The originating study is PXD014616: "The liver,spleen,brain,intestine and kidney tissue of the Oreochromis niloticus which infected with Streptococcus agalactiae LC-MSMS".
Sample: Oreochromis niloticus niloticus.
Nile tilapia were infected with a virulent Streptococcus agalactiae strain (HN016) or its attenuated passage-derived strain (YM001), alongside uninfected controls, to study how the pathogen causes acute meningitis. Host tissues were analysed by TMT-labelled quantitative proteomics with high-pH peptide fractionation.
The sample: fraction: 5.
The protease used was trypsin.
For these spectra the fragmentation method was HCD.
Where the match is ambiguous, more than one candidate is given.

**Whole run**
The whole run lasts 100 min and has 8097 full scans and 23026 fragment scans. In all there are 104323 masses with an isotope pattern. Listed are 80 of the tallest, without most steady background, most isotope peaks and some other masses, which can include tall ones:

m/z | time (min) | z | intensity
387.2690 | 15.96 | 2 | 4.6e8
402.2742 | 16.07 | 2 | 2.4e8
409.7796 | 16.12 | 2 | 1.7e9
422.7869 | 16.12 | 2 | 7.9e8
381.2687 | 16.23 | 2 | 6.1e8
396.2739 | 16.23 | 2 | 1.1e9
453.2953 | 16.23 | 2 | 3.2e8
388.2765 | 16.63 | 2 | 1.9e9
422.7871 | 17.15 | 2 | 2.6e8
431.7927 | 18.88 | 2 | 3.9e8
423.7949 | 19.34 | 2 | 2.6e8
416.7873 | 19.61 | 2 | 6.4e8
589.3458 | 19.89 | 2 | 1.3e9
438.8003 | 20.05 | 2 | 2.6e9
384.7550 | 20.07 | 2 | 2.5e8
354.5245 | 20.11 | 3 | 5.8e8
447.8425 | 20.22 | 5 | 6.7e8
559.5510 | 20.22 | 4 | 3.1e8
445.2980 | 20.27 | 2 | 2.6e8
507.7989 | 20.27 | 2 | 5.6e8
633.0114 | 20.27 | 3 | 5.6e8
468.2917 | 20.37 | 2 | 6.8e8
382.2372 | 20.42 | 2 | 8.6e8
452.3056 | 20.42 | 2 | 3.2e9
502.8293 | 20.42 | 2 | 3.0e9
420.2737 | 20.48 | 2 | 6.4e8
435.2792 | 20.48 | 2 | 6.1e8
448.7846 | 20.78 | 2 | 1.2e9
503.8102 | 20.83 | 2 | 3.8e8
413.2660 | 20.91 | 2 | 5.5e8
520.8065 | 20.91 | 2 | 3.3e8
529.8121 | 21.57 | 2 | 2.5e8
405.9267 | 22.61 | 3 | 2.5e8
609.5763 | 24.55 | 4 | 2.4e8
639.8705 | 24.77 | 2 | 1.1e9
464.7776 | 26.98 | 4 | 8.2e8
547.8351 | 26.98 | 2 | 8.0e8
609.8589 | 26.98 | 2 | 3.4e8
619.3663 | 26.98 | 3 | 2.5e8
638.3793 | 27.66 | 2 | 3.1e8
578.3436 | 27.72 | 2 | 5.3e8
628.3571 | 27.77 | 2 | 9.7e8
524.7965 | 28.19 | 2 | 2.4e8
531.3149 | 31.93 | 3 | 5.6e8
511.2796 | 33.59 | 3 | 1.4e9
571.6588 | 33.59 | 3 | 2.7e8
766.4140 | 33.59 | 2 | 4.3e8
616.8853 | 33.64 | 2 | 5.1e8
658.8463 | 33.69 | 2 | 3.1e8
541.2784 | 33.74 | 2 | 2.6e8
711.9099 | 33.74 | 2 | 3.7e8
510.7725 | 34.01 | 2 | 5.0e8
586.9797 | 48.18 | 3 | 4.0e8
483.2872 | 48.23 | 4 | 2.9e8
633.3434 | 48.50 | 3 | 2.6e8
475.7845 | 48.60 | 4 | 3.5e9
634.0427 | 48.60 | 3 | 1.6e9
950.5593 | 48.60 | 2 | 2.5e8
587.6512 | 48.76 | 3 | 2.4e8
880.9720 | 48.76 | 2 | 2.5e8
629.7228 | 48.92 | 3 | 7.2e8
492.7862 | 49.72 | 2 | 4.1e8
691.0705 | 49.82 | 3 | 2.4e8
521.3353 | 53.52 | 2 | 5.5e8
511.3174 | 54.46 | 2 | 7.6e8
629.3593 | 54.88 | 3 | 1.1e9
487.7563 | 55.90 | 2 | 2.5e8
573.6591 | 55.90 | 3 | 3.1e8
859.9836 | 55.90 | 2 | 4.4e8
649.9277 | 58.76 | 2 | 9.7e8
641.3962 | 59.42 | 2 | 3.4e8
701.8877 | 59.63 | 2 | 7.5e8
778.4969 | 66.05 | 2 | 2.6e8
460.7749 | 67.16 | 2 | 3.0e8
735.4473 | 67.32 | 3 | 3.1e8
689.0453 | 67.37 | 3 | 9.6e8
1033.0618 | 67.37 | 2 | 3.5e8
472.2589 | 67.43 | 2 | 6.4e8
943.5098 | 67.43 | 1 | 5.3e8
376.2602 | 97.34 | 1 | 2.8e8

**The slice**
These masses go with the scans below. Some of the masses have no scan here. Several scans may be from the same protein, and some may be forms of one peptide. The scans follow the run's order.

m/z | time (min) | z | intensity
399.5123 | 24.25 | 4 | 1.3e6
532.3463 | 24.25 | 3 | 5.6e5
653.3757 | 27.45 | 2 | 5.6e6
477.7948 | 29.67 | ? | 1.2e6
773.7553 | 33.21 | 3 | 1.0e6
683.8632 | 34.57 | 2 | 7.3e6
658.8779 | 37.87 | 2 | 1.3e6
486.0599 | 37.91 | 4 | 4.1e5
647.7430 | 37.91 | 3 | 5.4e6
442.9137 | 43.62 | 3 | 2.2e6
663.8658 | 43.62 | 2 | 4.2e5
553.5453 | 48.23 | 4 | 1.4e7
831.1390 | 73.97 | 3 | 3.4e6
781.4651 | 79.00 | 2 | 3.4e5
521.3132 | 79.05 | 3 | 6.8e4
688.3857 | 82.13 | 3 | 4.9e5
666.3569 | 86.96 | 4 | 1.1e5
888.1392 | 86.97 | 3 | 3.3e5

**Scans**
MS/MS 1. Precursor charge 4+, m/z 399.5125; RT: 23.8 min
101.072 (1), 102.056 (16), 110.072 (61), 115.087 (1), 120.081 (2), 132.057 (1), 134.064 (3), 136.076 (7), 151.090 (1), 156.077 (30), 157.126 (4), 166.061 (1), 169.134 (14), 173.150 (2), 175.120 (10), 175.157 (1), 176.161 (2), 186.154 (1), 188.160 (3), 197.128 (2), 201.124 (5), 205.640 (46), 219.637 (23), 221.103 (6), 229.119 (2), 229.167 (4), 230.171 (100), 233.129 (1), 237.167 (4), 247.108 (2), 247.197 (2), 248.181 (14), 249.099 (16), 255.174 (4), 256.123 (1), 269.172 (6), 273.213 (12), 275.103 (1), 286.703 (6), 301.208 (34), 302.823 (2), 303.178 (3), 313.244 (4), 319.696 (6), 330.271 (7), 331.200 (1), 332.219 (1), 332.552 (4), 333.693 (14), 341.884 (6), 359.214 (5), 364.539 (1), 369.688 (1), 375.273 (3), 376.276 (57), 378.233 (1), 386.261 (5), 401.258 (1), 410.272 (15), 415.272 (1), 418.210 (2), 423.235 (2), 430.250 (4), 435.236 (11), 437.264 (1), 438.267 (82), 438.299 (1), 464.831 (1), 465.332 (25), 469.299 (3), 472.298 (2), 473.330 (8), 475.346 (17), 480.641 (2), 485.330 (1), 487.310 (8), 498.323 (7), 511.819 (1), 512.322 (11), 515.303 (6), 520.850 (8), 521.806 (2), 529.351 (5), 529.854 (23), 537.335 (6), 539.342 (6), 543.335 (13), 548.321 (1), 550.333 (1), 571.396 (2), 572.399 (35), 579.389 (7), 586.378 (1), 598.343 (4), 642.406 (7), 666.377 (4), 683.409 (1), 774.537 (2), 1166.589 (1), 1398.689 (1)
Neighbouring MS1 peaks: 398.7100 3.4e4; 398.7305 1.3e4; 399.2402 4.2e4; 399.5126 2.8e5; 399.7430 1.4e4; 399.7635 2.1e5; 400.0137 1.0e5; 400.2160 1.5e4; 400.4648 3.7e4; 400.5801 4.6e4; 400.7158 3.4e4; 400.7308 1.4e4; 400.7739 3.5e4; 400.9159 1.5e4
Fragment ions: y1 +K[+229.1629] = 376.276; y2 +V = 475.346; y3 +P = 572.399; y3++ = 286.703; y4++ +K[+229.1629] = 465.332; y5++ +E = 529.854; y6++ +V = 579.389; b1 +[+229.1629]-A = 301.208; b2 +H = 438.267; b2++ = 219.637; b3 +V = 537.335; b3++ = 269.172; b4 +E = 666.377; b4++ = 333.693; b5++ +K[+229.1629] = 512.322; b5+++ = 341.884; y5-H2O++ = 520.850; a1 = 273.213; a2 = 410.272; int PV-CO = 169.134; int PV = 197.128; int VE-CO = 201.124; int VE = 229.119; int EK[+229.1629]-H2O = 469.299; int EK[+229.1629] = 487.310; int VEK[+229.1629] = 586.378; Imm-E = 102.056; Imm-H = 110.072; tag ion = 230.171
Suggested sequence: [+229.1629]-AHVEK[+229.1629]PVK[+229.1629]
Confidence: near certain, 99%
From: Golgi reassembly stacking protein 2 (GORASP2, I3KQZ1)

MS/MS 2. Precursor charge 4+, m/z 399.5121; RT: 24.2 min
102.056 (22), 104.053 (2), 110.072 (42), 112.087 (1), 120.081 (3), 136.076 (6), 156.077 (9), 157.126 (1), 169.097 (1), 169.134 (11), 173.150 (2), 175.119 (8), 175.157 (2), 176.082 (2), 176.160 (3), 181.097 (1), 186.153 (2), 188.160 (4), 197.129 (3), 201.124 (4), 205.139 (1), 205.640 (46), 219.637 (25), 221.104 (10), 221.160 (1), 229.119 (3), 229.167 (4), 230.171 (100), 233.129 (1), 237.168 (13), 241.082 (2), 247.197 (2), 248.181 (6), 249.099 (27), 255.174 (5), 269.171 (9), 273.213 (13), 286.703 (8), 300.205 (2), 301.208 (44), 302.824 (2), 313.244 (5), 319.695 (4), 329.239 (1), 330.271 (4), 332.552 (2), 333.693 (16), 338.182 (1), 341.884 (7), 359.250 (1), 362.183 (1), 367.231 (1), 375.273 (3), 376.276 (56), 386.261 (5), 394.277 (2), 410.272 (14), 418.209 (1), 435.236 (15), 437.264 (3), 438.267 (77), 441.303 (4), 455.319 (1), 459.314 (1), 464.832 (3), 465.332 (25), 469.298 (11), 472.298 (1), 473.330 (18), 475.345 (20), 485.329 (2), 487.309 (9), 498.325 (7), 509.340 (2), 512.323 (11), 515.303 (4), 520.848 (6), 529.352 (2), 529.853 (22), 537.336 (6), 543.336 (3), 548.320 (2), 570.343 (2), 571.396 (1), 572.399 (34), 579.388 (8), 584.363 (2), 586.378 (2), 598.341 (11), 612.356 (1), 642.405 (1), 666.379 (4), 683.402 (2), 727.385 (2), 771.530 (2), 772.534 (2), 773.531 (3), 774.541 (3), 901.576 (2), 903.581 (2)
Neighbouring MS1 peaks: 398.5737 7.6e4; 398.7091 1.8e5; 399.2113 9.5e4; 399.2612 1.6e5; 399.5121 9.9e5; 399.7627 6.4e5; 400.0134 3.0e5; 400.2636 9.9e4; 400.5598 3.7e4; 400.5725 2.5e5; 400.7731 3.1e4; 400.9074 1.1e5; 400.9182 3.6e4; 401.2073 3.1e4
Same precursor as scan 1 and at about the same time. The peaks in common include scan 1's b5+++, y1, y2, y3, y3++, y4++, y5++ and y6++.
Fragment ions: y1 +K[+229.1629] = 376.276; y2 +V = 475.345; y3 +P = 572.399; y3++ = 286.703; y4++ +K[+229.1629] = 465.332; y5++ +E = 529.853; y6++ +V = 579.388; b1 +[+229.1629]-A = 301.208; b2 +H = 438.267; b2++ = 219.637; b3 +V = 537.336; b3++ = 269.171; b4 +E = 666.379; b4++ = 333.693; b5++ +K[+229.1629] = 512.323; b5+++ = 341.884; y1-NH3 = 359.250; y5-H2O++ = 520.848; a1 = 273.213; a2 = 410.272; a3 = 509.340; int PV-CO = 169.134; int PV = 197.129; int VE-CO = 201.124; int VE = 229.119; int K[+229.1629]P = 455.319; int EK[+229.1629]-CO = 459.314; int EK[+229.1629]-H2O = 469.298; int EK[+229.1629] = 487.309; int EK[+229.1629]P = 584.363; int VEK[+229.1629] = 586.378; Imm-E = 102.056; Imm-H = 110.072; tag ion = 230.171
Suggested sequence: [+229.1629]-AHVEK[+229.1629]PVK[+229.1629]
Confidence: near certain, 99%
From: Golgi reassembly stacking protein 2 (GORASP2, I3KQZ1)

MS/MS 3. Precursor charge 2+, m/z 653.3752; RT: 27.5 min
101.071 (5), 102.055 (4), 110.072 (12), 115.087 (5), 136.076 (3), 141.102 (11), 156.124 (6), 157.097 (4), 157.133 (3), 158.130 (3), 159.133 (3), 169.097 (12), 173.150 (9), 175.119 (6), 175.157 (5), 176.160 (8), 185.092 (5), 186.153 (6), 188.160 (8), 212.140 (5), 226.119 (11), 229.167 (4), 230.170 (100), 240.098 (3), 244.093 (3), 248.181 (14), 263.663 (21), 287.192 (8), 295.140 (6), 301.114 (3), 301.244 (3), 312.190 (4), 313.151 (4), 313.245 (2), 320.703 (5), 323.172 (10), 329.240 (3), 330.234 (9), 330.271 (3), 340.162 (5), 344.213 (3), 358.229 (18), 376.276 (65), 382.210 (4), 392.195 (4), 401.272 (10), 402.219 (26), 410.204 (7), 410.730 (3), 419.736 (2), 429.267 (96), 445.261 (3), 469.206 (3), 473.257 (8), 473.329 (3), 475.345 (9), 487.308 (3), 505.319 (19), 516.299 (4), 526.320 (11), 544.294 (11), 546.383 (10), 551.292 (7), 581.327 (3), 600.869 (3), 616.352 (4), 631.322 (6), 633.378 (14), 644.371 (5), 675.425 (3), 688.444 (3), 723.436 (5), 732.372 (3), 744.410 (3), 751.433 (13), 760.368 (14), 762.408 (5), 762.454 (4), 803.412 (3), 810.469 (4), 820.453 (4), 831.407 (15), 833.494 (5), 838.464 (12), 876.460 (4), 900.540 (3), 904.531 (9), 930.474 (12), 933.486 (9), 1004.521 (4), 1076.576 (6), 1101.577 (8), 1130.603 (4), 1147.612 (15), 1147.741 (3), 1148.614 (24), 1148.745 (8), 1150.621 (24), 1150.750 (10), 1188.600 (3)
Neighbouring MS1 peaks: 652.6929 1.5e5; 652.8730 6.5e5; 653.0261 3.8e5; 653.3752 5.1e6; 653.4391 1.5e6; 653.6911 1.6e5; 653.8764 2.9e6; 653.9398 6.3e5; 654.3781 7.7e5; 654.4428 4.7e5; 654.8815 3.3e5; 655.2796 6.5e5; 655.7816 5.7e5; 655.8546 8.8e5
Fragment ions: y1 +K[+229.1629] = 376.276; y2 +V = 475.345; y3 +A = 546.383; y4 +E = 675.425; y5 +S = 762.454; y6 +A = 833.494; y7 +A = 904.531; b1 +[+229.1629]-G = 287.192; b2 +D = 402.219; b3 +A = 473.257; b4 +A = 544.294; b5 +S = 631.322; b6 +E = 760.368; b7 +A = 831.407; b8 +V = 930.474; a3 = 445.261; a4 = 516.299; a6 = 732.372; a7 = 803.412; precursor-H2O++ = 644.371; Imm-E = 102.055; tag ion = 230.170
Suggested sequence: [+229.1629]-GDAASEAVK[+229.1629]
Confidence: near certain, 99%
From: Metadherin a (mtdha, I3J397)

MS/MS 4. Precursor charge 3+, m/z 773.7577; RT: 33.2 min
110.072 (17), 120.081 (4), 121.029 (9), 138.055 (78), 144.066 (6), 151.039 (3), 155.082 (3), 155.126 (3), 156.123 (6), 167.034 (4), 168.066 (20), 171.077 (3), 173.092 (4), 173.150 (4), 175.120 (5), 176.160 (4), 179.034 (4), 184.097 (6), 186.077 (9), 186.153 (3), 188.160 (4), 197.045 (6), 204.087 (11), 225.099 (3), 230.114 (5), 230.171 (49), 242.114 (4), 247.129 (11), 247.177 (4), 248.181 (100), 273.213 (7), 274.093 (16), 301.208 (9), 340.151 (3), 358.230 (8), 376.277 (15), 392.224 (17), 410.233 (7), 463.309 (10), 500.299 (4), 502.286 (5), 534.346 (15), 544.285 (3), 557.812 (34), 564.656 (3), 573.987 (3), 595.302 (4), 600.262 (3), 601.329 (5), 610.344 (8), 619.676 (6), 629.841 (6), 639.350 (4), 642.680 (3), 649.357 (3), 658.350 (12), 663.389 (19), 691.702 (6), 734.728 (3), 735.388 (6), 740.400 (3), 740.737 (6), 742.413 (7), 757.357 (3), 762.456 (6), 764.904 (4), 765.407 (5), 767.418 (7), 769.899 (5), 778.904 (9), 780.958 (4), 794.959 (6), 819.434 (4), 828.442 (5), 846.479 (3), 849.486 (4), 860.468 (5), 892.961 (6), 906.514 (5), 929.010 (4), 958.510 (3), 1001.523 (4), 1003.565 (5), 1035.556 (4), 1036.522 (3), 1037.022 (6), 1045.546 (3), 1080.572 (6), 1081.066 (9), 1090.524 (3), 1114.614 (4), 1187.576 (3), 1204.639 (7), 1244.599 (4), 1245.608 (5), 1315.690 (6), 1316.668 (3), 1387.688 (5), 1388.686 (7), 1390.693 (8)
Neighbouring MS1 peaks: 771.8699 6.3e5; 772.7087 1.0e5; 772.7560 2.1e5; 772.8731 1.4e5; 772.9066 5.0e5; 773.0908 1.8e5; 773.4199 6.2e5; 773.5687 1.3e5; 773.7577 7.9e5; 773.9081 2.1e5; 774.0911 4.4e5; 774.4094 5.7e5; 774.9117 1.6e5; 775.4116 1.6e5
Fragment ions: y1 +K[+229.1629] = 376.277; y2 +S = 463.309; y3 +A = 534.346; y4 +E = 663.389; y5 +V = 762.456; y6 +S = 849.486; y7 +G = 906.514; y8 +P = 1003.565; y8++ = 502.286; y11 +SGG = 1204.639; b5++ = 500.299; b6 +D = 1114.614; b6++ = 557.812; b7++ +S = 601.329; b8++ +G = 629.841; b9 +G = 1315.690; b9++ = 658.350; b11++ +PG = 735.388; b12++ +S = 778.904; b13++ +V = 828.442; b14++ +E = 892.961; b12-H2O++ = 769.899; b13-H2O++ = 819.434; precursor-H2O+++ = 767.418; int PGS = 242.114; tag ion = 230.171
Suggested sequence: [+229.1629]-EK[+229.1629]GPEDSGGPGSVEASK[+229.1629] isolated at M+1
Confidence: near certain, 99%
From: Metadherin a (mtdha, I3J397)

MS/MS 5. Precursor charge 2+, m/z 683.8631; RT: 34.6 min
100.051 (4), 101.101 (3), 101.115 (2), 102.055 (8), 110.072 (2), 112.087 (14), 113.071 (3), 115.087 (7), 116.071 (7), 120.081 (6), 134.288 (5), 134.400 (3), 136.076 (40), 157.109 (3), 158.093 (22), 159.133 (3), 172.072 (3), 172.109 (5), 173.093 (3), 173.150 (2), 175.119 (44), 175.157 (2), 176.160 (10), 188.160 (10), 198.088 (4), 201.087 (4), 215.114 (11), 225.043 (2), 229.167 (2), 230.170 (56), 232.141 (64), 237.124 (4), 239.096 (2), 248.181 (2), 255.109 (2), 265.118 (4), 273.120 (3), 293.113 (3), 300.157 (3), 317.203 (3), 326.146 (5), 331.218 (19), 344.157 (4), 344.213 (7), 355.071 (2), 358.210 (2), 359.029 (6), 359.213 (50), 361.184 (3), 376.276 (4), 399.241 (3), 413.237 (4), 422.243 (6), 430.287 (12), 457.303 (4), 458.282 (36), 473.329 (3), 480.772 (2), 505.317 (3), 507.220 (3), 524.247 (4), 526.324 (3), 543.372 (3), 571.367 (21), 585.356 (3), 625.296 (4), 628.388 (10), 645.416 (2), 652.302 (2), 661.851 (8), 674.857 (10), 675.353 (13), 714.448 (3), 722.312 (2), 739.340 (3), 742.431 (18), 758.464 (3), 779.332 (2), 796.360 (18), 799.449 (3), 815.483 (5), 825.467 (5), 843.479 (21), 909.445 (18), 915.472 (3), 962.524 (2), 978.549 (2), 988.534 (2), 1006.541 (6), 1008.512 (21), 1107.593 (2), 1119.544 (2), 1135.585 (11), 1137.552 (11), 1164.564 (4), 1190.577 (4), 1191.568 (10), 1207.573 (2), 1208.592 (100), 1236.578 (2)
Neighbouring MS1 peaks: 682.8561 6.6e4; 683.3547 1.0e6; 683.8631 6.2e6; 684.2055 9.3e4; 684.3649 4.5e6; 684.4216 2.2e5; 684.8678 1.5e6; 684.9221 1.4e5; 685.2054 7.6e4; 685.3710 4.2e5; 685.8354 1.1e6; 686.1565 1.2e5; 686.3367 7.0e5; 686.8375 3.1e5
Fragment ions: y1 +R = 175.119; y2 +G = 232.141; y3 +E = 361.184; y4 +Y = 524.247; y5 +T = 625.296; y6 +N = 739.340; y7 +G = 796.360; y8 +I = 909.445; y9 +V = 1008.512; b1 +[+229.1629]-E = 359.213; b2 +V = 458.282; b3 +I = 571.367; b4 +G = 628.388; b5 +N = 742.431; b6 +T = 843.479; b7 +Y = 1006.541; b8 +E = 1135.585; y1-H2O = 157.109; y1-NH3 = 158.093; y2-NH3 = 215.114; y3-NH3 = 344.157; y4-NH3 = 507.220; y6-NH3 = 722.312; y7-NH3 = 779.332; b6-H2O = 825.467; b7-H2O = 988.534; a1 = 331.218; a2 = 430.287; a3 = 543.372; a6 = 815.483; a7 = 978.549; a8 = 1107.593; precursor-H2O++ = 674.857; precursor-NH3++ = 675.353; int GN = 172.072; int TY-CO = 237.124; int GNT-H2O = 255.109; int TY = 265.118; int GNT = 273.120; int YE = 293.113; Imm-E = 102.055; Imm-R-NH3 = 112.087; Imm-Y = 136.076; tag ion = 230.170
Suggested sequence: [+229.1629]-EVIGNTYEGR
Confidence: near certain, 99%
From: Carboxypeptidase B (CPB1, I3JEU4)

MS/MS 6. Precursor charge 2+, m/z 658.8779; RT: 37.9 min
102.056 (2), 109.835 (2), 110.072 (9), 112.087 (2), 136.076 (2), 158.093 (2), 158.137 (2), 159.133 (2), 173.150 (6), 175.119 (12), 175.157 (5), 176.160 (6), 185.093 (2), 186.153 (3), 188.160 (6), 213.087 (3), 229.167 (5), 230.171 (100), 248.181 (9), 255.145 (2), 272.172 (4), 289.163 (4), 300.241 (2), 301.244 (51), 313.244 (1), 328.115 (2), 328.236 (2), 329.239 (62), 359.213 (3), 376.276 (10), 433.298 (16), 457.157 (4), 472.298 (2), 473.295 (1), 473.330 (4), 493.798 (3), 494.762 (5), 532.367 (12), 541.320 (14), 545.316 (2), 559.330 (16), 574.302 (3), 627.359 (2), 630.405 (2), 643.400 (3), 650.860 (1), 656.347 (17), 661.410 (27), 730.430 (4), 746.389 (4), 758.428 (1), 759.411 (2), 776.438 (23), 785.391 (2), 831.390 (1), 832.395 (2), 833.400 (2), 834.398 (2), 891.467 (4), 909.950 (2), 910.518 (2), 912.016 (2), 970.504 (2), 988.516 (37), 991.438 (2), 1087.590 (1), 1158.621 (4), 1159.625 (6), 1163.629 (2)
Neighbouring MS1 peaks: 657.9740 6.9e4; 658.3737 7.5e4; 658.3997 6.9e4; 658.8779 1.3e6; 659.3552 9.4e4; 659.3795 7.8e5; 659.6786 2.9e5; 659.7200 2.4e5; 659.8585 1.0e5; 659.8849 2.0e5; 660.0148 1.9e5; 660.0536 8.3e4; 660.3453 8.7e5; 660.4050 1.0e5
Fragment ions: y1 +K[+229.1629] = 376.276; y2 +G = 433.298; y3 +V = 532.367; y4 +E = 661.410; y5 +N[+0.9840] = 776.438; y6 +D = 891.467; y7 +P = 988.516; y7++ = 494.762; b1 +[+229.1629]-V = 329.239; b3 +PD = 541.320; b4 +N[+0.9840] = 656.347; b5 +E = 785.391; y4-H2O = 643.400; y5-H2O = 758.428; y5-NH3 = 759.411; y7-H2O = 970.504; a1 = 301.244; int PD-CO = 185.093; int PD = 213.087; int PDN[+0.9840] = 328.115; int PDN[+0.9840]E = 457.157; Imm-E = 102.056; tag ion = 230.171
Suggested sequence: [+229.1629]-VPDN[+0.9840]EVGK[+229.1629]
Confidence: near certain, 99%
From: Eukaryotic translation initiation factor 5A (eif5a, A0A669ELL5)

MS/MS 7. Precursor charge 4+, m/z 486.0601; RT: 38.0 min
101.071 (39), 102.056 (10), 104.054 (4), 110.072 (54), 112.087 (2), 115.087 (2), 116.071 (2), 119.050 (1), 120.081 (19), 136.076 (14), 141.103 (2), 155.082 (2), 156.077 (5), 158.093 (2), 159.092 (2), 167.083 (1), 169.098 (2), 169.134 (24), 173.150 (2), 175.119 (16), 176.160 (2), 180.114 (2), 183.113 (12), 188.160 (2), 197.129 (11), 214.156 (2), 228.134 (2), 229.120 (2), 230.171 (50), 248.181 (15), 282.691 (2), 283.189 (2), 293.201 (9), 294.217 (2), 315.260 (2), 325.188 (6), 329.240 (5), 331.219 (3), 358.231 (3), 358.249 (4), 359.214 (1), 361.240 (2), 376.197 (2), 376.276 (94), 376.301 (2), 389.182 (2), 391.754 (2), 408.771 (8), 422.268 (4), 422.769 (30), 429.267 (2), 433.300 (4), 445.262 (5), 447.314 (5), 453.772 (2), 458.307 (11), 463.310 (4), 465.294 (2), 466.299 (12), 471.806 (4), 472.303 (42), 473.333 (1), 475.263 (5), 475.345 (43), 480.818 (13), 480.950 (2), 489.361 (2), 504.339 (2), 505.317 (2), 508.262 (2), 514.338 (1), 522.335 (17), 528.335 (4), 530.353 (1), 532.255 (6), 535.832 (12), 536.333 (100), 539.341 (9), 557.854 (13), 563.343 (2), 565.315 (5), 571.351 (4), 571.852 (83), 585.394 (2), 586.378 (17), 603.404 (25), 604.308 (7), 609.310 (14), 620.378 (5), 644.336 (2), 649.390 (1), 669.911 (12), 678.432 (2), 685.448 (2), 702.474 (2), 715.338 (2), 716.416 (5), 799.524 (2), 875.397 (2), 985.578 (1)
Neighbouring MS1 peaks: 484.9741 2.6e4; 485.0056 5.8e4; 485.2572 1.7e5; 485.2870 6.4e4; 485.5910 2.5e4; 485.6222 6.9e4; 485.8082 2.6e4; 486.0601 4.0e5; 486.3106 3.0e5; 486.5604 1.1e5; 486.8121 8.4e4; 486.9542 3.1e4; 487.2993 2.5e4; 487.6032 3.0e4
Fragment ions: y1 +K[+229.1629] = 376.276; y2 +V = 475.345; y3 +Q = 603.404; y4 +V = 702.474; y5 +P = 799.524; b1++ +[+229.1629]-K[+229.1629] = 294.217; b2++ +Q = 358.249; b3++ +E = 422.769; b4++ +V = 472.303; b5++ +Q = 536.333; b6++ +A = 571.852; b7++ +P = 620.378; b8++ +V = 669.911; y3-H2O = 585.394; y3-NH3 = 586.378; y4-NH3 = 685.448; y5-NH3++ = 391.754; b6-NH3++ = 563.343; int AP-CO = 141.103; int AP = 169.098; int PV-CO = 169.134; int PV = 197.129; int VQ = 228.134; int EV = 229.120; int PVQ = 325.188; Imm-Q = 101.071; Imm-E = 102.056; tag ion = 230.171
Suggested sequence: [+229.1629]-K[+229.1629]QEVQAPVQVK[+229.1629]
Confidence: near certain, 99%
From: Metadherin a (mtdha, I3J397)

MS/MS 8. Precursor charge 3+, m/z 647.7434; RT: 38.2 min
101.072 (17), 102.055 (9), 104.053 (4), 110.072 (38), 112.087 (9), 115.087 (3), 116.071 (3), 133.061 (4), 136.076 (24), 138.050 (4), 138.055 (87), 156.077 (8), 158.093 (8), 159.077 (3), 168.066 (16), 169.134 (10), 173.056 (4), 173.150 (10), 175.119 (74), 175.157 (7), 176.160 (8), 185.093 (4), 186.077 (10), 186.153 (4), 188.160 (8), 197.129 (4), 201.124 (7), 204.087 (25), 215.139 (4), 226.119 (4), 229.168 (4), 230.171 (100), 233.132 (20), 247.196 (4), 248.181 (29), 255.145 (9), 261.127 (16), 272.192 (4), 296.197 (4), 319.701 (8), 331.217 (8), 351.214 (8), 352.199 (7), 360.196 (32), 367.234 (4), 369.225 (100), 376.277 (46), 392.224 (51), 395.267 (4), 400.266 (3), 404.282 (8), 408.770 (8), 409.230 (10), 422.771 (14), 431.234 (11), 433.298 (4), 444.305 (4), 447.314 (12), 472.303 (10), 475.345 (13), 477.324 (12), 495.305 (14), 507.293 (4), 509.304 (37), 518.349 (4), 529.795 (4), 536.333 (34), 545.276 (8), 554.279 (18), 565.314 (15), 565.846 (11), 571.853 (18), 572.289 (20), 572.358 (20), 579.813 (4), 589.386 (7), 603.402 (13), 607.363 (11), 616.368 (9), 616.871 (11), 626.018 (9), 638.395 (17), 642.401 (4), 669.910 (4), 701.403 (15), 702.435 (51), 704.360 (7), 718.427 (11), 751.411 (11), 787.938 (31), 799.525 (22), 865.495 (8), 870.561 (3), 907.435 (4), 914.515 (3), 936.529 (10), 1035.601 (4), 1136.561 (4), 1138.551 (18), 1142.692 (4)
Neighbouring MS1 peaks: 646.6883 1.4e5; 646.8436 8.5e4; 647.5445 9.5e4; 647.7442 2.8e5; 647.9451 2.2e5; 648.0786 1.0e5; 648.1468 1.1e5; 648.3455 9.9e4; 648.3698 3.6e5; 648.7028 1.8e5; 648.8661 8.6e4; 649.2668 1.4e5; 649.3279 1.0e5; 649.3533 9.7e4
Same neutral mass as scan 7, in a different charge state and at about the same time. Shared peaks include scan 7's b4++, b5++, b6++, b8++, y1, y2, y3 and y5.
Fragment ions: y1 +K[+229.1629] = 376.277; y2 +V = 475.345; y3 +Q = 603.402; y5 +PV = 799.525; y5++ = 400.266; y6 +A = 870.561; b3++ +[+229.1629]-K[+229.1629]QE = 422.771; b4++ +V = 472.303; b5++ +Q = 536.333; b6 +A = 1142.692; b6++ = 571.853; b8++ +PV = 669.910; Imm-Q = 101.072; Imm-E = 102.055; tag ion = 230.171; b6++ M+1 = 572.358
Suggested sequence: [+229.1629]-K[+229.1629]QEVQAPVQVK[+229.1629]
Confidence: very likely, 90%
From: Metadherin a (mtdha, I3J397)

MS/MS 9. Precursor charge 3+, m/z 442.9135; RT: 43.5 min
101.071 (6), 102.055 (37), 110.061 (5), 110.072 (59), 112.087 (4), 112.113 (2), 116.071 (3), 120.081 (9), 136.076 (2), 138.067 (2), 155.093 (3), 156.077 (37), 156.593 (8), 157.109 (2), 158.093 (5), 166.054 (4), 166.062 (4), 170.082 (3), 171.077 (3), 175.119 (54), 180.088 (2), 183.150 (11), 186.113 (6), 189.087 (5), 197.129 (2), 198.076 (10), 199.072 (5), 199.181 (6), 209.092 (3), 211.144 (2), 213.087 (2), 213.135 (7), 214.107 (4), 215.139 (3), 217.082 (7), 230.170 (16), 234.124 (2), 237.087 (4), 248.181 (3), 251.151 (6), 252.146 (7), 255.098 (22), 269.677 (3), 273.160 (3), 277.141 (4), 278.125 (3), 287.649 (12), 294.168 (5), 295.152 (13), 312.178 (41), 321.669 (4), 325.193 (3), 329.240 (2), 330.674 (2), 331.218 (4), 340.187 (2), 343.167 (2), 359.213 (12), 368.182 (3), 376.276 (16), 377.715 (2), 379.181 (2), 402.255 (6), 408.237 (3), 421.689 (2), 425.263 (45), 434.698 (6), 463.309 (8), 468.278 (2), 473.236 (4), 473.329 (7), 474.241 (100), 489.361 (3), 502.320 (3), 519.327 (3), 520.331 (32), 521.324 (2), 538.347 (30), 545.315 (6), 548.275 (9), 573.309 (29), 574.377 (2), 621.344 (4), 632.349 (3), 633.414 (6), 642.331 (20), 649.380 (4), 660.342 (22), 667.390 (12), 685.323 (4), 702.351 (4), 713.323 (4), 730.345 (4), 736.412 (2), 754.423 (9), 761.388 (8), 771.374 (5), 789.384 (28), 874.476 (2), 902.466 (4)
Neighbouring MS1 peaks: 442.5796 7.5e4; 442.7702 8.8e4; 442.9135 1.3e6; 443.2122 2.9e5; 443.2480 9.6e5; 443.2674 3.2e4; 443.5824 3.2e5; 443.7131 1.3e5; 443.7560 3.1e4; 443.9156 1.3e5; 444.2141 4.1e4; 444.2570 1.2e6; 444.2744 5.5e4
Fragment ions: y1 +R = 175.119; y2 +H = 312.178; y2++ = 156.593; y3 +I = 425.263; y3++ = 213.135; y4 +L = 538.347; y4++ = 269.677; y5 +E = 667.390; y6 +S = 754.423; y6++ = 377.715; y6+++ = 252.146; b1 +[+229.1629]-E = 359.213; b2 +D = 474.241; b3 +V = 573.309; b4 +S = 660.342; b5 +E = 789.384; b6 +L = 902.466; y1-H2O = 157.109; y1-NH3 = 158.093; y2-H2O = 294.168; y2-NH3 = 295.152; y3-NH3 = 408.237; y4-NH3 = 521.324; y5-H2O = 649.380; y5-H2O++ = 325.193; y6-H2O = 736.412; b4-H2O = 642.331; b5-H2O = 771.374; a1 = 331.218; a3 = 545.315; a4 = 632.349; a5 = 761.388; a6 = 874.476; int SE-CO = 189.087; int SE-H2O = 199.072; int SE = 217.082; int IH = 251.151; Imm-E = 102.055; Imm-H = 110.072; Imm-R-NH3 = 112.087; tag ion = 230.170
Suggested sequence: [+229.1629]-EDVSELIHR
Confidence: near certain, 99%
From: Proteasome subunit beta (PSMB8, I3KVV6)

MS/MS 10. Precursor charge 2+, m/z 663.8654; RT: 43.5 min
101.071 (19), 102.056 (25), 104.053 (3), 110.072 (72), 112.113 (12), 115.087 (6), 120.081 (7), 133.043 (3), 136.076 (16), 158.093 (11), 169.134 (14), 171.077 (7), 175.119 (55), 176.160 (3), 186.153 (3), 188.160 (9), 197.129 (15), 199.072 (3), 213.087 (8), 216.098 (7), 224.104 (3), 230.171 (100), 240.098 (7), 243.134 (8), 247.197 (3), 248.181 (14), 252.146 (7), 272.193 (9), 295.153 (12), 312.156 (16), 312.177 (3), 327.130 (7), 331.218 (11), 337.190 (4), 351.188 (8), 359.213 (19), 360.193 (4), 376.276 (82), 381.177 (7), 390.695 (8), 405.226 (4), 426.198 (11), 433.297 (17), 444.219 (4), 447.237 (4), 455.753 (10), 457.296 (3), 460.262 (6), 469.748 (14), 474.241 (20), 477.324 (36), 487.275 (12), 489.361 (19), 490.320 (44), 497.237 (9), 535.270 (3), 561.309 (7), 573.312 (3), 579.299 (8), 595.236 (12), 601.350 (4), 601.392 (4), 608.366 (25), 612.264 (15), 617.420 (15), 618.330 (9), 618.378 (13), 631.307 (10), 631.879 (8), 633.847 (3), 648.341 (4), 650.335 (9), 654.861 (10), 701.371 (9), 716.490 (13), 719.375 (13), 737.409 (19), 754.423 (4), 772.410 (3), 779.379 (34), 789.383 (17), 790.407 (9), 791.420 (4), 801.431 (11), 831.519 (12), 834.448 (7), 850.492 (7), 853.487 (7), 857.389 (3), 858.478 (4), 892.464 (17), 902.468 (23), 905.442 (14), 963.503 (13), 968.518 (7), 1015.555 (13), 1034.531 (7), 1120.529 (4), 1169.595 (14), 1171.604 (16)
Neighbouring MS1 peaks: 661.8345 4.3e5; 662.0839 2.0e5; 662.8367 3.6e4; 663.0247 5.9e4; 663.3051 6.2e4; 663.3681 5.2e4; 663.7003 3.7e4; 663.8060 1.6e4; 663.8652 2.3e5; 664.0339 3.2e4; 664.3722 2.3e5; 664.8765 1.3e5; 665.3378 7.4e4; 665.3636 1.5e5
Same neutral mass as scan 9, in a different charge state and at about the same time. Recurring here: scan 9's b1, b2, b3, b5, b6, y1, y2 and y6.
Fragment ions: y1 +R = 175.119; y2 +H = 312.177; y6 = 754.423; y7 +V = 853.487; y8 +D = 968.518; b1 +[+229.1629]-E = 359.213; b2 +D = 474.241; b3 +V = 573.312; b5 +SE = 789.383; b6 +L = 902.468; b7 +I = 1015.555; y1-NH3 = 158.093; y2-NH3 = 295.153; a1 = 331.218; precursor-H2O++ = 654.861; Imm-E = 102.056; Imm-H = 110.072; tag ion = 230.171
Suggested sequence: [+229.1629]-EDVSELIHR
Confidence: near certain, 99%
From: Proteasome subunit beta (PSMB8, I3KVV6)

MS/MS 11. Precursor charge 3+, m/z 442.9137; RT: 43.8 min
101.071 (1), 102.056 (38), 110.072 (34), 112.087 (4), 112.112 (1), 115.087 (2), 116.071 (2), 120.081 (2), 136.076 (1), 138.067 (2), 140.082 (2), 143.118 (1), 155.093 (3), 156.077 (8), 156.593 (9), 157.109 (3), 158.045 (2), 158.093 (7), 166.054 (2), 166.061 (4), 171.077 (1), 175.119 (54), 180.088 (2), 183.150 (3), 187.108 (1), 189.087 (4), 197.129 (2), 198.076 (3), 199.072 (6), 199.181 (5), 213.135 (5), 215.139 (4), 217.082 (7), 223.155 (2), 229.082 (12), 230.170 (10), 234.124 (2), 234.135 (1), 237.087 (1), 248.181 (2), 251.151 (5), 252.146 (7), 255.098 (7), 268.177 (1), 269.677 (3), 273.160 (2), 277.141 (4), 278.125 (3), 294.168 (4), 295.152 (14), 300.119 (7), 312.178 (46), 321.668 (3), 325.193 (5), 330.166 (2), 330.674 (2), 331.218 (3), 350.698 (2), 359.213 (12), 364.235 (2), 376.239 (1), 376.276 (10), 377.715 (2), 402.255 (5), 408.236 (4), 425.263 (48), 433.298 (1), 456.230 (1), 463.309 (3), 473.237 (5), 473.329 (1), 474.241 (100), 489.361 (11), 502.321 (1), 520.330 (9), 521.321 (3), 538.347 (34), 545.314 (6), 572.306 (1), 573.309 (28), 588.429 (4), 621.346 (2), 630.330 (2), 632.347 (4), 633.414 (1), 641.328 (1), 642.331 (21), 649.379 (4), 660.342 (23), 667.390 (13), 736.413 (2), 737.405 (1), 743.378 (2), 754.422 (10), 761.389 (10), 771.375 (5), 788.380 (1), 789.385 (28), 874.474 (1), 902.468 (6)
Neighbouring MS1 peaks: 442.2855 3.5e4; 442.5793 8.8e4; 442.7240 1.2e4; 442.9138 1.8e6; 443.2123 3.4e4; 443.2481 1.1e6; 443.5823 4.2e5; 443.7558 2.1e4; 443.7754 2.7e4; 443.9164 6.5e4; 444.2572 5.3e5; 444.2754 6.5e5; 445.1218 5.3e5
Same precursor as scan 9 and at about the same time. The peaks in common include scan 9's y3, y3++, y4, y4++, y5, y6, y6++ and y6+++.
Fragment ions: y1 +R = 175.119; y2 +H = 312.178; y2++ = 156.593; y3 +I = 425.263; y3++ = 213.135; y4 +L = 538.347; y4++ = 269.677; y5 +E = 667.390; y6 +S = 754.422; y6++ = 377.715; y6+++ = 252.146; b1 +[+229.1629]-E = 359.213; b2 +D = 474.241; b3 +V = 573.309; b4 +S = 660.342; b5 +E = 789.385; b6 +L = 902.468; y1-H2O = 157.109; y1-NH3 = 158.093; y2-H2O = 294.168; y2-NH3 = 295.152; y3-NH3 = 408.236; y4-NH3 = 521.321; y5-H2O = 649.379; y5-H2O++ = 325.193; y6-H2O = 736.413; b2-H2O = 456.230; b4-H2O = 642.331; b5-H2O = 771.375; a1 = 331.218; a3 = 545.314; a4 = 632.347; a5 = 761.389; a6 = 874.474; int VS = 187.108; int SE-CO = 189.087; int SE-H2O = 199.072; int SE = 217.082; int IH-CO = 223.155; int IH = 251.151; int SEL = 330.166; int LIH = 364.235; Imm-E = 102.056; Imm-H = 110.072; Imm-R-NH3 = 112.087; tag ion = 230.170
Suggested sequence: [+229.1629]-EDVSELIHR
Confidence: near certain, 99%
From: Proteasome subunit beta (PSMB8, I3KVV6)

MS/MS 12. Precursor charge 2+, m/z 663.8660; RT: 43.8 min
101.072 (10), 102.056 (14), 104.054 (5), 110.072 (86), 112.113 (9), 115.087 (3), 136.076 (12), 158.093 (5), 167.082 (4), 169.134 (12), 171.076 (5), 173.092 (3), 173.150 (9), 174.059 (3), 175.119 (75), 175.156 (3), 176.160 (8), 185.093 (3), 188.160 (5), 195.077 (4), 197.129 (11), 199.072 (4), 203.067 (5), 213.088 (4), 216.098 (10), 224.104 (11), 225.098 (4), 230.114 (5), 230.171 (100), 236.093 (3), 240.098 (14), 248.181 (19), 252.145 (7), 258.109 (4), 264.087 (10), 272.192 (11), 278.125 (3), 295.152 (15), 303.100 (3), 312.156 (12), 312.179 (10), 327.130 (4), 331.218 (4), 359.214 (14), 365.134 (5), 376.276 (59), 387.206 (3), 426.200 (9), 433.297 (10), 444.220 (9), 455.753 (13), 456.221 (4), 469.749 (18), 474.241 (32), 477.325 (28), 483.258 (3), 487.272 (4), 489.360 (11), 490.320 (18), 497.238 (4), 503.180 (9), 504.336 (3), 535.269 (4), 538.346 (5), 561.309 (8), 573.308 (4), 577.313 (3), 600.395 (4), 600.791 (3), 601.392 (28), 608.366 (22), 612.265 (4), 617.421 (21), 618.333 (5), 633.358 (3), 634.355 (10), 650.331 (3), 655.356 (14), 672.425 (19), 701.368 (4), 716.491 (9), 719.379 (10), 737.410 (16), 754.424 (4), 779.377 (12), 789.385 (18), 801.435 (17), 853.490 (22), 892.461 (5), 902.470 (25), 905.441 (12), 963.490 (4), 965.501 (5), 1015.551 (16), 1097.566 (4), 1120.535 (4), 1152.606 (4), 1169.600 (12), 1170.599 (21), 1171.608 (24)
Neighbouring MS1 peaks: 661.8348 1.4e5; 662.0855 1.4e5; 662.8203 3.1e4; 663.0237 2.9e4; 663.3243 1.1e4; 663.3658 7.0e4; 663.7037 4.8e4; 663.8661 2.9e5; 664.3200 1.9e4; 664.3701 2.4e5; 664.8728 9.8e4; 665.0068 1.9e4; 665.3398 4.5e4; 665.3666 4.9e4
The same precursor as scan 10 and at about the same time. Recurring here: scan 10's b3, b5, b6, b7, y1, y2, y6 and y7.
Fragment ions: y1 +R = 175.119; y2 +H = 312.179; y4 +LI = 538.346; y6 +SE = 754.424; y7 +V = 853.490; b1 +[+229.1629]-E = 359.214; b2 +D = 474.241; b3 +V = 573.308; b5 +SE = 789.385; b6 +L = 902.470; b7 +I = 1015.551; b8 +H = 1152.606; y1-NH3 = 158.093; y2-NH3 = 295.152; a1 = 331.218; precursor-NH3++ = 655.356; Imm-E = 102.056; Imm-H = 110.072; tag ion = 230.171
Suggested sequence: [+229.1629]-EDVSELIHR
Confidence: near certain, 99%
From: Proteasome subunit beta (PSMB8, I3KVV6)

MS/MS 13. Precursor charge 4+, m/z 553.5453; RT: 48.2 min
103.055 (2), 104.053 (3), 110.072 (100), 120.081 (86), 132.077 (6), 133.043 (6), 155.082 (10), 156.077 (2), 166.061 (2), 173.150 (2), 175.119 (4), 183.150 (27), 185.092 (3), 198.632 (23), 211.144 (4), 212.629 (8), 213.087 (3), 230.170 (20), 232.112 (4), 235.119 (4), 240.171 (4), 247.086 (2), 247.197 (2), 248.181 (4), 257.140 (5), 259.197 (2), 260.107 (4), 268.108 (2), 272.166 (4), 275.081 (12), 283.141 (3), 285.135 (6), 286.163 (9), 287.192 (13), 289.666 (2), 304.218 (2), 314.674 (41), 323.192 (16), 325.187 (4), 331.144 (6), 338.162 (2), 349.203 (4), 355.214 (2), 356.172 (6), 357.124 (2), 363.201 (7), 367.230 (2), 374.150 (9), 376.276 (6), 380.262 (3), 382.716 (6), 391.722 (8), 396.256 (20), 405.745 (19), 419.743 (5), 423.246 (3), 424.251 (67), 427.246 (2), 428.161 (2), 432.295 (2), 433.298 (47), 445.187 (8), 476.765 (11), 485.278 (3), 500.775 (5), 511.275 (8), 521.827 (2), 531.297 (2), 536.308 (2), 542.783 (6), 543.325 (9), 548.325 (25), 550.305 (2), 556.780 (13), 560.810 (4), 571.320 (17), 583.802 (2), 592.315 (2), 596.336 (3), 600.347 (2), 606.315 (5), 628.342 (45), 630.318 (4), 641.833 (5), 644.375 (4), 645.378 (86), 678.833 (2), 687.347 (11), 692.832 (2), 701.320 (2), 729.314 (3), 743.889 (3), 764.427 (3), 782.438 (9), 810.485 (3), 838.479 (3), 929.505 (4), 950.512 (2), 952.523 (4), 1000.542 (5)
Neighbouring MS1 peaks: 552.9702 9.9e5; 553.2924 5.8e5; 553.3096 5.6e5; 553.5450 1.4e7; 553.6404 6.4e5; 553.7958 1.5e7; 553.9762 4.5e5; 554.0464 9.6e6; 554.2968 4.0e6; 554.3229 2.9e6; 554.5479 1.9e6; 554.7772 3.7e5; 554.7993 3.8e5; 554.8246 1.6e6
Fragment ions: y1 +K[+229.1629] = 376.276; y2 +G = 433.298; y3 +D = 548.325; y4 +P = 645.378; y4++ = 323.192; y5 +H = 782.438; y5++ = 391.722; y6 +F = 929.505; y7 +A = 1000.542; y7++ = 500.775; y8++ +V = 550.305; y9++ +C[+57.0215] = 630.318; y10++ +N = 687.347; y11++ +I = 743.889; b1 +[+229.1629]-G = 287.192; b2 +H = 424.251; b2++ = 212.629; b3 +F = 571.320; b3++ = 286.163; b4 +G = 628.342; b4++ = 314.674; b5++ +P = 363.201; b6 +I = 838.479; b6++ = 419.743; b7 +N = 952.523; b7++ = 476.765; b8++ +C[+57.0215] = 556.780; b9++ +V = 606.315; b10++ +A = 641.833; y3-NH3 = 531.297; y5-H2O = 764.427; y5-H2O++ = 382.716; y10-NH3++ = 678.833; a1 = 259.197; a2 = 396.256; a3 = 543.325; a4 = 600.347; a6 = 810.485; int GP = 155.082; int PI-CO = 183.150; int PD-CO = 185.092; int PI = 211.144; int PD = 213.087; int C[+57.0215]V-CO = 232.112; int HP = 235.119; int NC[+57.0215]-CO = 247.086; int HF-CO = 257.140; int C[+57.0215]V = 260.107; int NC[+57.0215] = 275.081; int HF = 285.135; int PIN = 325.187; int C[+57.0215]VA = 331.144; int AFH = 356.172; int NC[+57.0215]V = 374.150; int NC[+57.0215]VA = 445.187; Imm-H = 110.072; Imm-F = 120.081; Imm-C(cam) = 133.043; tag ion = 230.170
Suggested sequence: [+229.1629]-GHFGPINC[+57.0215]VAFHPDGK[+229.1629]
Confidence: near certain, 99%
From: Eukaryotic translation initiation factor 3 subunit I (EIF3I, A0A669CEE3)

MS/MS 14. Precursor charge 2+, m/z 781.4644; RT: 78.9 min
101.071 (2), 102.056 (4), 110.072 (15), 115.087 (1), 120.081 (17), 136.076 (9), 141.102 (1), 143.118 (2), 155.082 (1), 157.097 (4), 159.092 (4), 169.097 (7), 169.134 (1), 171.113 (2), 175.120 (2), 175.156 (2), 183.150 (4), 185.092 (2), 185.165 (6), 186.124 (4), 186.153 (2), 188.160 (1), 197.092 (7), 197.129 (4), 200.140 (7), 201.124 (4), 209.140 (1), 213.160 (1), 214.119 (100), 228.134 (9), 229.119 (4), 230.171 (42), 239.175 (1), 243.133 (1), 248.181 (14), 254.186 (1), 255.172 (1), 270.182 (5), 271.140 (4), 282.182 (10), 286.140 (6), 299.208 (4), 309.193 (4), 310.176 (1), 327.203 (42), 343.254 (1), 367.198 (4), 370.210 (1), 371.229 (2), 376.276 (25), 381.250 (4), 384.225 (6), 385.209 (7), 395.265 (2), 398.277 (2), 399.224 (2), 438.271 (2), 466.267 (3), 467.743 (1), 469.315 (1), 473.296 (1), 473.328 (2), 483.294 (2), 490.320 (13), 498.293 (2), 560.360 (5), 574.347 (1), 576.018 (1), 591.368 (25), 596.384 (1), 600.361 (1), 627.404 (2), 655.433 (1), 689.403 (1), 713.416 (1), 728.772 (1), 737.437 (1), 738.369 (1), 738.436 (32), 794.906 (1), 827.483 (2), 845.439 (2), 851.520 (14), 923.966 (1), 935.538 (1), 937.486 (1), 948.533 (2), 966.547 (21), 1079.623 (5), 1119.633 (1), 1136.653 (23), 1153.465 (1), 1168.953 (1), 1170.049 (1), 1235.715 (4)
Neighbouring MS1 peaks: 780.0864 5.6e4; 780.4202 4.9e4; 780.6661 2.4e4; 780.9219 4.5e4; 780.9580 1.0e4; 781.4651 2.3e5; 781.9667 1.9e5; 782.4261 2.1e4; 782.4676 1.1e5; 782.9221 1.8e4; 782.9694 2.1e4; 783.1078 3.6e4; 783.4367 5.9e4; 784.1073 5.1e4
Fragment ions: y1 +K[+229.1629] = 376.276; y2 +N = 490.320; y3 +T = 591.368; y4 +F = 738.436; y5 +I = 851.520; y6 +D = 966.547; y7 +I = 1079.623; y8 +G = 1136.653; y9 +V = 1235.715; b2 +VN = 214.119; b3 +L = 327.203; b5 +VG = 483.294; b6 +I = 596.384; y2-NH3 = 473.296; y6-H2O = 948.533; y8-NH3 = 1119.633; b2-NH3 = 197.092; b3-H2O = 309.193; b3-NH3 = 310.176; b5-NH3 = 466.267; a2 = 186.124; a3 = 299.208; int GI-CO = 143.118; int VG = 157.097; int GI = 171.113; int LV-CO = 185.165; int NL-CO = 200.140; int ID-CO = 201.124; int LV = 213.160; int NL = 228.134; int ID = 229.119; int LVG = 270.182; int GID = 286.140; int NLVG = 384.225; int VGID = 385.209; int GIDI = 399.224; Imm-F = 120.081; tag ion = 230.171
Suggested sequence: VNLVGIDIFTNK[+229.1629]
Confidence: near certain, 99%
From: Eukaryotic translation initiation factor 5A (eif5a, A0A669ELL5)

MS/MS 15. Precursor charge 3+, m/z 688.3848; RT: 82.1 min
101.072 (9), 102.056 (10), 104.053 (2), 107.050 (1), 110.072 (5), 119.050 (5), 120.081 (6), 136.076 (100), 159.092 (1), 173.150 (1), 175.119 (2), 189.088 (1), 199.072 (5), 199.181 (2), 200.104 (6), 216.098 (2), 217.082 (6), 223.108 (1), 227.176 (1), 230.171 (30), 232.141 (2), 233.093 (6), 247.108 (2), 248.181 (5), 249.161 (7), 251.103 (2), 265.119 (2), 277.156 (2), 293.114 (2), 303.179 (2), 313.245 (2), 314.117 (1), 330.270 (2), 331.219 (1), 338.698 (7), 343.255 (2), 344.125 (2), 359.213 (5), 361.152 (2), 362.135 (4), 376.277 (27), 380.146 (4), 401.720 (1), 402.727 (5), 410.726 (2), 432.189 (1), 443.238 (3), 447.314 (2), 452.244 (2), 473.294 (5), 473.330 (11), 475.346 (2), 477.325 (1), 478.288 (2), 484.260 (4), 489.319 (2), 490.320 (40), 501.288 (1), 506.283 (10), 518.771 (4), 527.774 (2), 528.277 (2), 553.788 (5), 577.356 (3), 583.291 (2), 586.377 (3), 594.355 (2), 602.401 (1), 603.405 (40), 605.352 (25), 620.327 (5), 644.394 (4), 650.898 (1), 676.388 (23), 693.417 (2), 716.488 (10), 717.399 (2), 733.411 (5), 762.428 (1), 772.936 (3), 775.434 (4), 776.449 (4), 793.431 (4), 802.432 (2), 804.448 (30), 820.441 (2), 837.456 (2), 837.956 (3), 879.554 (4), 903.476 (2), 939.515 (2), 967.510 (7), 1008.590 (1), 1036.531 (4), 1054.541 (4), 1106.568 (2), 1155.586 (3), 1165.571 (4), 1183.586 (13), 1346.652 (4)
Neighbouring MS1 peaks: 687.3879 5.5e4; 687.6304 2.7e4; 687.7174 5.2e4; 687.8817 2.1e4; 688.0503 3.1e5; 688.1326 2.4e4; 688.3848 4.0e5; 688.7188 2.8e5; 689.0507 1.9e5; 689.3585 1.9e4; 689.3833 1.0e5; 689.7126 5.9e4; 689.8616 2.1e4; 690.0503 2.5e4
Fragment ions: y1 +K[+229.1629] = 376.277; y2 +N = 490.320; y3 +L = 603.405; y4 +I = 716.488; y5 +Y = 879.554; y6 +E = 1008.590; b1 +[+229.1629]-E = 359.213; b2 +F = 506.283; b3 +V = 605.352; b4 +A = 676.388; b5 +Q = 804.448; b6 +Y = 967.510; b7 +S = 1054.541; b8 +E = 1183.586; b9 +Y = 1346.652; y2-NH3 = 473.294; y3-NH3 = 586.377; b7-H2O = 1036.531; b8-H2O = 1165.571; a1 = 331.219; a2 = 478.288; a3 = 577.356; a5 = 776.449; a6 = 939.515; a8 = 1155.586; int SE-CO = 189.088; int SE-H2O = 199.072; int IL-CO = 199.181; int AQ = 200.104; int SE = 217.082; int YS-CO = 223.108; int IL = 227.176; int YS-H2O = 233.093; int YI-CO = 249.161; int YS = 251.103; int EY-CO = 265.119; int YI = 277.156; int EY = 293.114; int YSE-H2O = 362.135; int YSE = 380.146; Imm-Q = 101.072; Imm-E = 102.056; Imm-F = 120.081; Imm-Y = 136.076; tag ion = 230.171
Suggested sequence: [+229.1629]-EFVAQYSEYILNK[+229.1629] isolated at M+1
Confidence: near certain, 99%
From: Ubiquitin-protein ligase E3A (UBE3A, I3J772)

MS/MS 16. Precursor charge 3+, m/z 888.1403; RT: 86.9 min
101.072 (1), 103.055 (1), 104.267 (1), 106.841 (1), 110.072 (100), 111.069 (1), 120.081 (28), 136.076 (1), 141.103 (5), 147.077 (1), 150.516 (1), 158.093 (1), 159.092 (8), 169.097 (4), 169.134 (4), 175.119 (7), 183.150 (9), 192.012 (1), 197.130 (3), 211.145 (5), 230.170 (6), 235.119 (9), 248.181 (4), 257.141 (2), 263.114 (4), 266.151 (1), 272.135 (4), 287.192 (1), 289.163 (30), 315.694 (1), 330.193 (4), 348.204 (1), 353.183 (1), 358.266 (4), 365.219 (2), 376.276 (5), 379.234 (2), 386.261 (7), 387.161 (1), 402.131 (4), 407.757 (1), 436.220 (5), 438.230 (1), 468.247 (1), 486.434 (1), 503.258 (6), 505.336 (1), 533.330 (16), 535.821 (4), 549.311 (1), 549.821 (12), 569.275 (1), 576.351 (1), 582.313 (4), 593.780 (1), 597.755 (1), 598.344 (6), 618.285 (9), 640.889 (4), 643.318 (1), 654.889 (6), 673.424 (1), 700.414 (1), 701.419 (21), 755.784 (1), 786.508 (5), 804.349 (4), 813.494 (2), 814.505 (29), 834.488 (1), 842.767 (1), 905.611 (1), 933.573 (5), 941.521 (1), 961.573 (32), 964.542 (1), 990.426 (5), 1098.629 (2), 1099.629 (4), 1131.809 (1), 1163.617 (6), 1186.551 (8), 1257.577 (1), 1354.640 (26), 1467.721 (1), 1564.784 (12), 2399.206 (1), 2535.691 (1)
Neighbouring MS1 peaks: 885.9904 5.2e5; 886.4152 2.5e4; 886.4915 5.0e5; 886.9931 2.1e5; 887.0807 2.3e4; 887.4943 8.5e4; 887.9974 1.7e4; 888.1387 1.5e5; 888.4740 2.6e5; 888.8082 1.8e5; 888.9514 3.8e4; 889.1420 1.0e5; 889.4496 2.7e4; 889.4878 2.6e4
Fragment ions: y1 +R = 175.119; y2 +N = 289.163; y4 +VD = 503.258; y5 +D = 618.285; y7 +AD = 804.349; y8 +W = 990.426; y10 +PV = 1186.551; y10++ = 593.780; y11 +A = 1257.577; y12 +P = 1354.640; y13 +L = 1467.721; y14 +P = 1564.784; b1 +[+229.1629]-G = 287.192; b2 +V = 386.261; b3 +F = 533.330; b5 +PA = 701.419; b6 +L = 814.505; b7 +F = 961.573; b8 +H = 1098.629; b8++ = 549.821; b9++ +P = 598.344; b10++ +L = 654.889; y1-NH3 = 158.093; y2-NH3 = 272.135; y3-NH3 = 387.161; a2 = 358.266; a3 = 505.336; a5 = 673.424; a6 = 786.508; a7 = 933.573; int PA-CO = 141.103; int PA = 169.097; int PV-CO = 169.134; int PL-CO = 183.150; int PV = 197.130; int PL = 211.145; int HP = 235.119; int PAP = 266.151; int HPL = 348.204; int PAPV = 365.219; int PLPA = 379.234; int PVWAD = 569.275; Imm-H = 110.072; Imm-F = 120.081; Imm-W = 159.092; tag ion = 230.170
Suggested sequence: [+229.1629]-GVFPALFHPLPAPVWADDVDNR
Confidence: near certain, 99%
From: Pyruvate kinase (PKLR, A0A669E1Q1)

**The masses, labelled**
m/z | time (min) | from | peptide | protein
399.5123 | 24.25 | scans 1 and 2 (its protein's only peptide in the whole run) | [+229.1629]-AHVEK[+229.1629]PVK[+229.1629] | GORASP2 (rests on one peptide)
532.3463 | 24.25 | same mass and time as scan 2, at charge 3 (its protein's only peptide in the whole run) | [+229.1629]-AHVEK[+229.1629]PVK[+229.1629] | GORASP2 (rests on one peptide)
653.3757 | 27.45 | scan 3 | [+229.1629]-GDAASEAVK[+229.1629] | mtdha
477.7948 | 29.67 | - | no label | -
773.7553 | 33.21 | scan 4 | [+229.1629]-EK[+229.1629]GPEDSGGPGSVEASK[+229.1629] isolated at M+1 | mtdha
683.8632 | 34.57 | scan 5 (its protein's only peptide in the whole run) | [+229.1629]-EVIGNTYEGR | CPB1 (rests on one peptide)
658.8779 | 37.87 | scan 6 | [+229.1629]-VPDN[+0.9840]EVGK[+229.1629] | eif5a
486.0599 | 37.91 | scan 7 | [+229.1629]-K[+229.1629]QEVQAPVQVK[+229.1629] | mtdha
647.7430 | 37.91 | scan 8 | [+229.1629]-K[+229.1629]QEVQAPVQVK[+229.1629] | mtdha
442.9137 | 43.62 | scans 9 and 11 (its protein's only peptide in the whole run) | [+229.1629]-EDVSELIHR | PSMB8 (rests on one peptide)
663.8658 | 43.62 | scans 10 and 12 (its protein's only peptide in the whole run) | [+229.1629]-EDVSELIHR | PSMB8 (rests on one peptide)
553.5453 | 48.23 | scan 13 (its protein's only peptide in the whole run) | [+229.1629]-GHFGPINC[+57.0215]VAFHPDGK[+229.1629] | EIF3I (rests on one peptide)
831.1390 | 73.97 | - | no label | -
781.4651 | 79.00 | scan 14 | VNLVGIDIFTNK[+229.1629] | eif5a
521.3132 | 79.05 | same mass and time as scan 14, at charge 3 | VNLVGIDIFTNK[+229.1629] | eif5a
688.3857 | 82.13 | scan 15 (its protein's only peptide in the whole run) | [+229.1629]-EFVAQYSEYILNK[+229.1629] isolated at M+1 | UBE3A (rests on one peptide)
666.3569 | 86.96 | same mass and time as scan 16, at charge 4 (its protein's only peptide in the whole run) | [+229.1629]-GVFPALFHPLPAPVWADDVDNR | PKLR (rests on one peptide)
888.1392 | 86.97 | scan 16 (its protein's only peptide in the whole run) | [+229.1629]-GVFPALFHPLPAPVWADDVDNR | PKLR (rests on one peptide)

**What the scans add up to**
- Scans 3, 4, 7 and 8: 3 peptides of Metadherin a (mtdha, I3J397). These scans cover residues 45-55, 100-116 and 146-154 of its 401 residues.
- Scans 6 and 14: 2 peptides of Eukaryotic translation initiation factor 5A (eif5a, A0A669ELL5). These scans cover residues 57-68 and 115-122 of its 156 residues.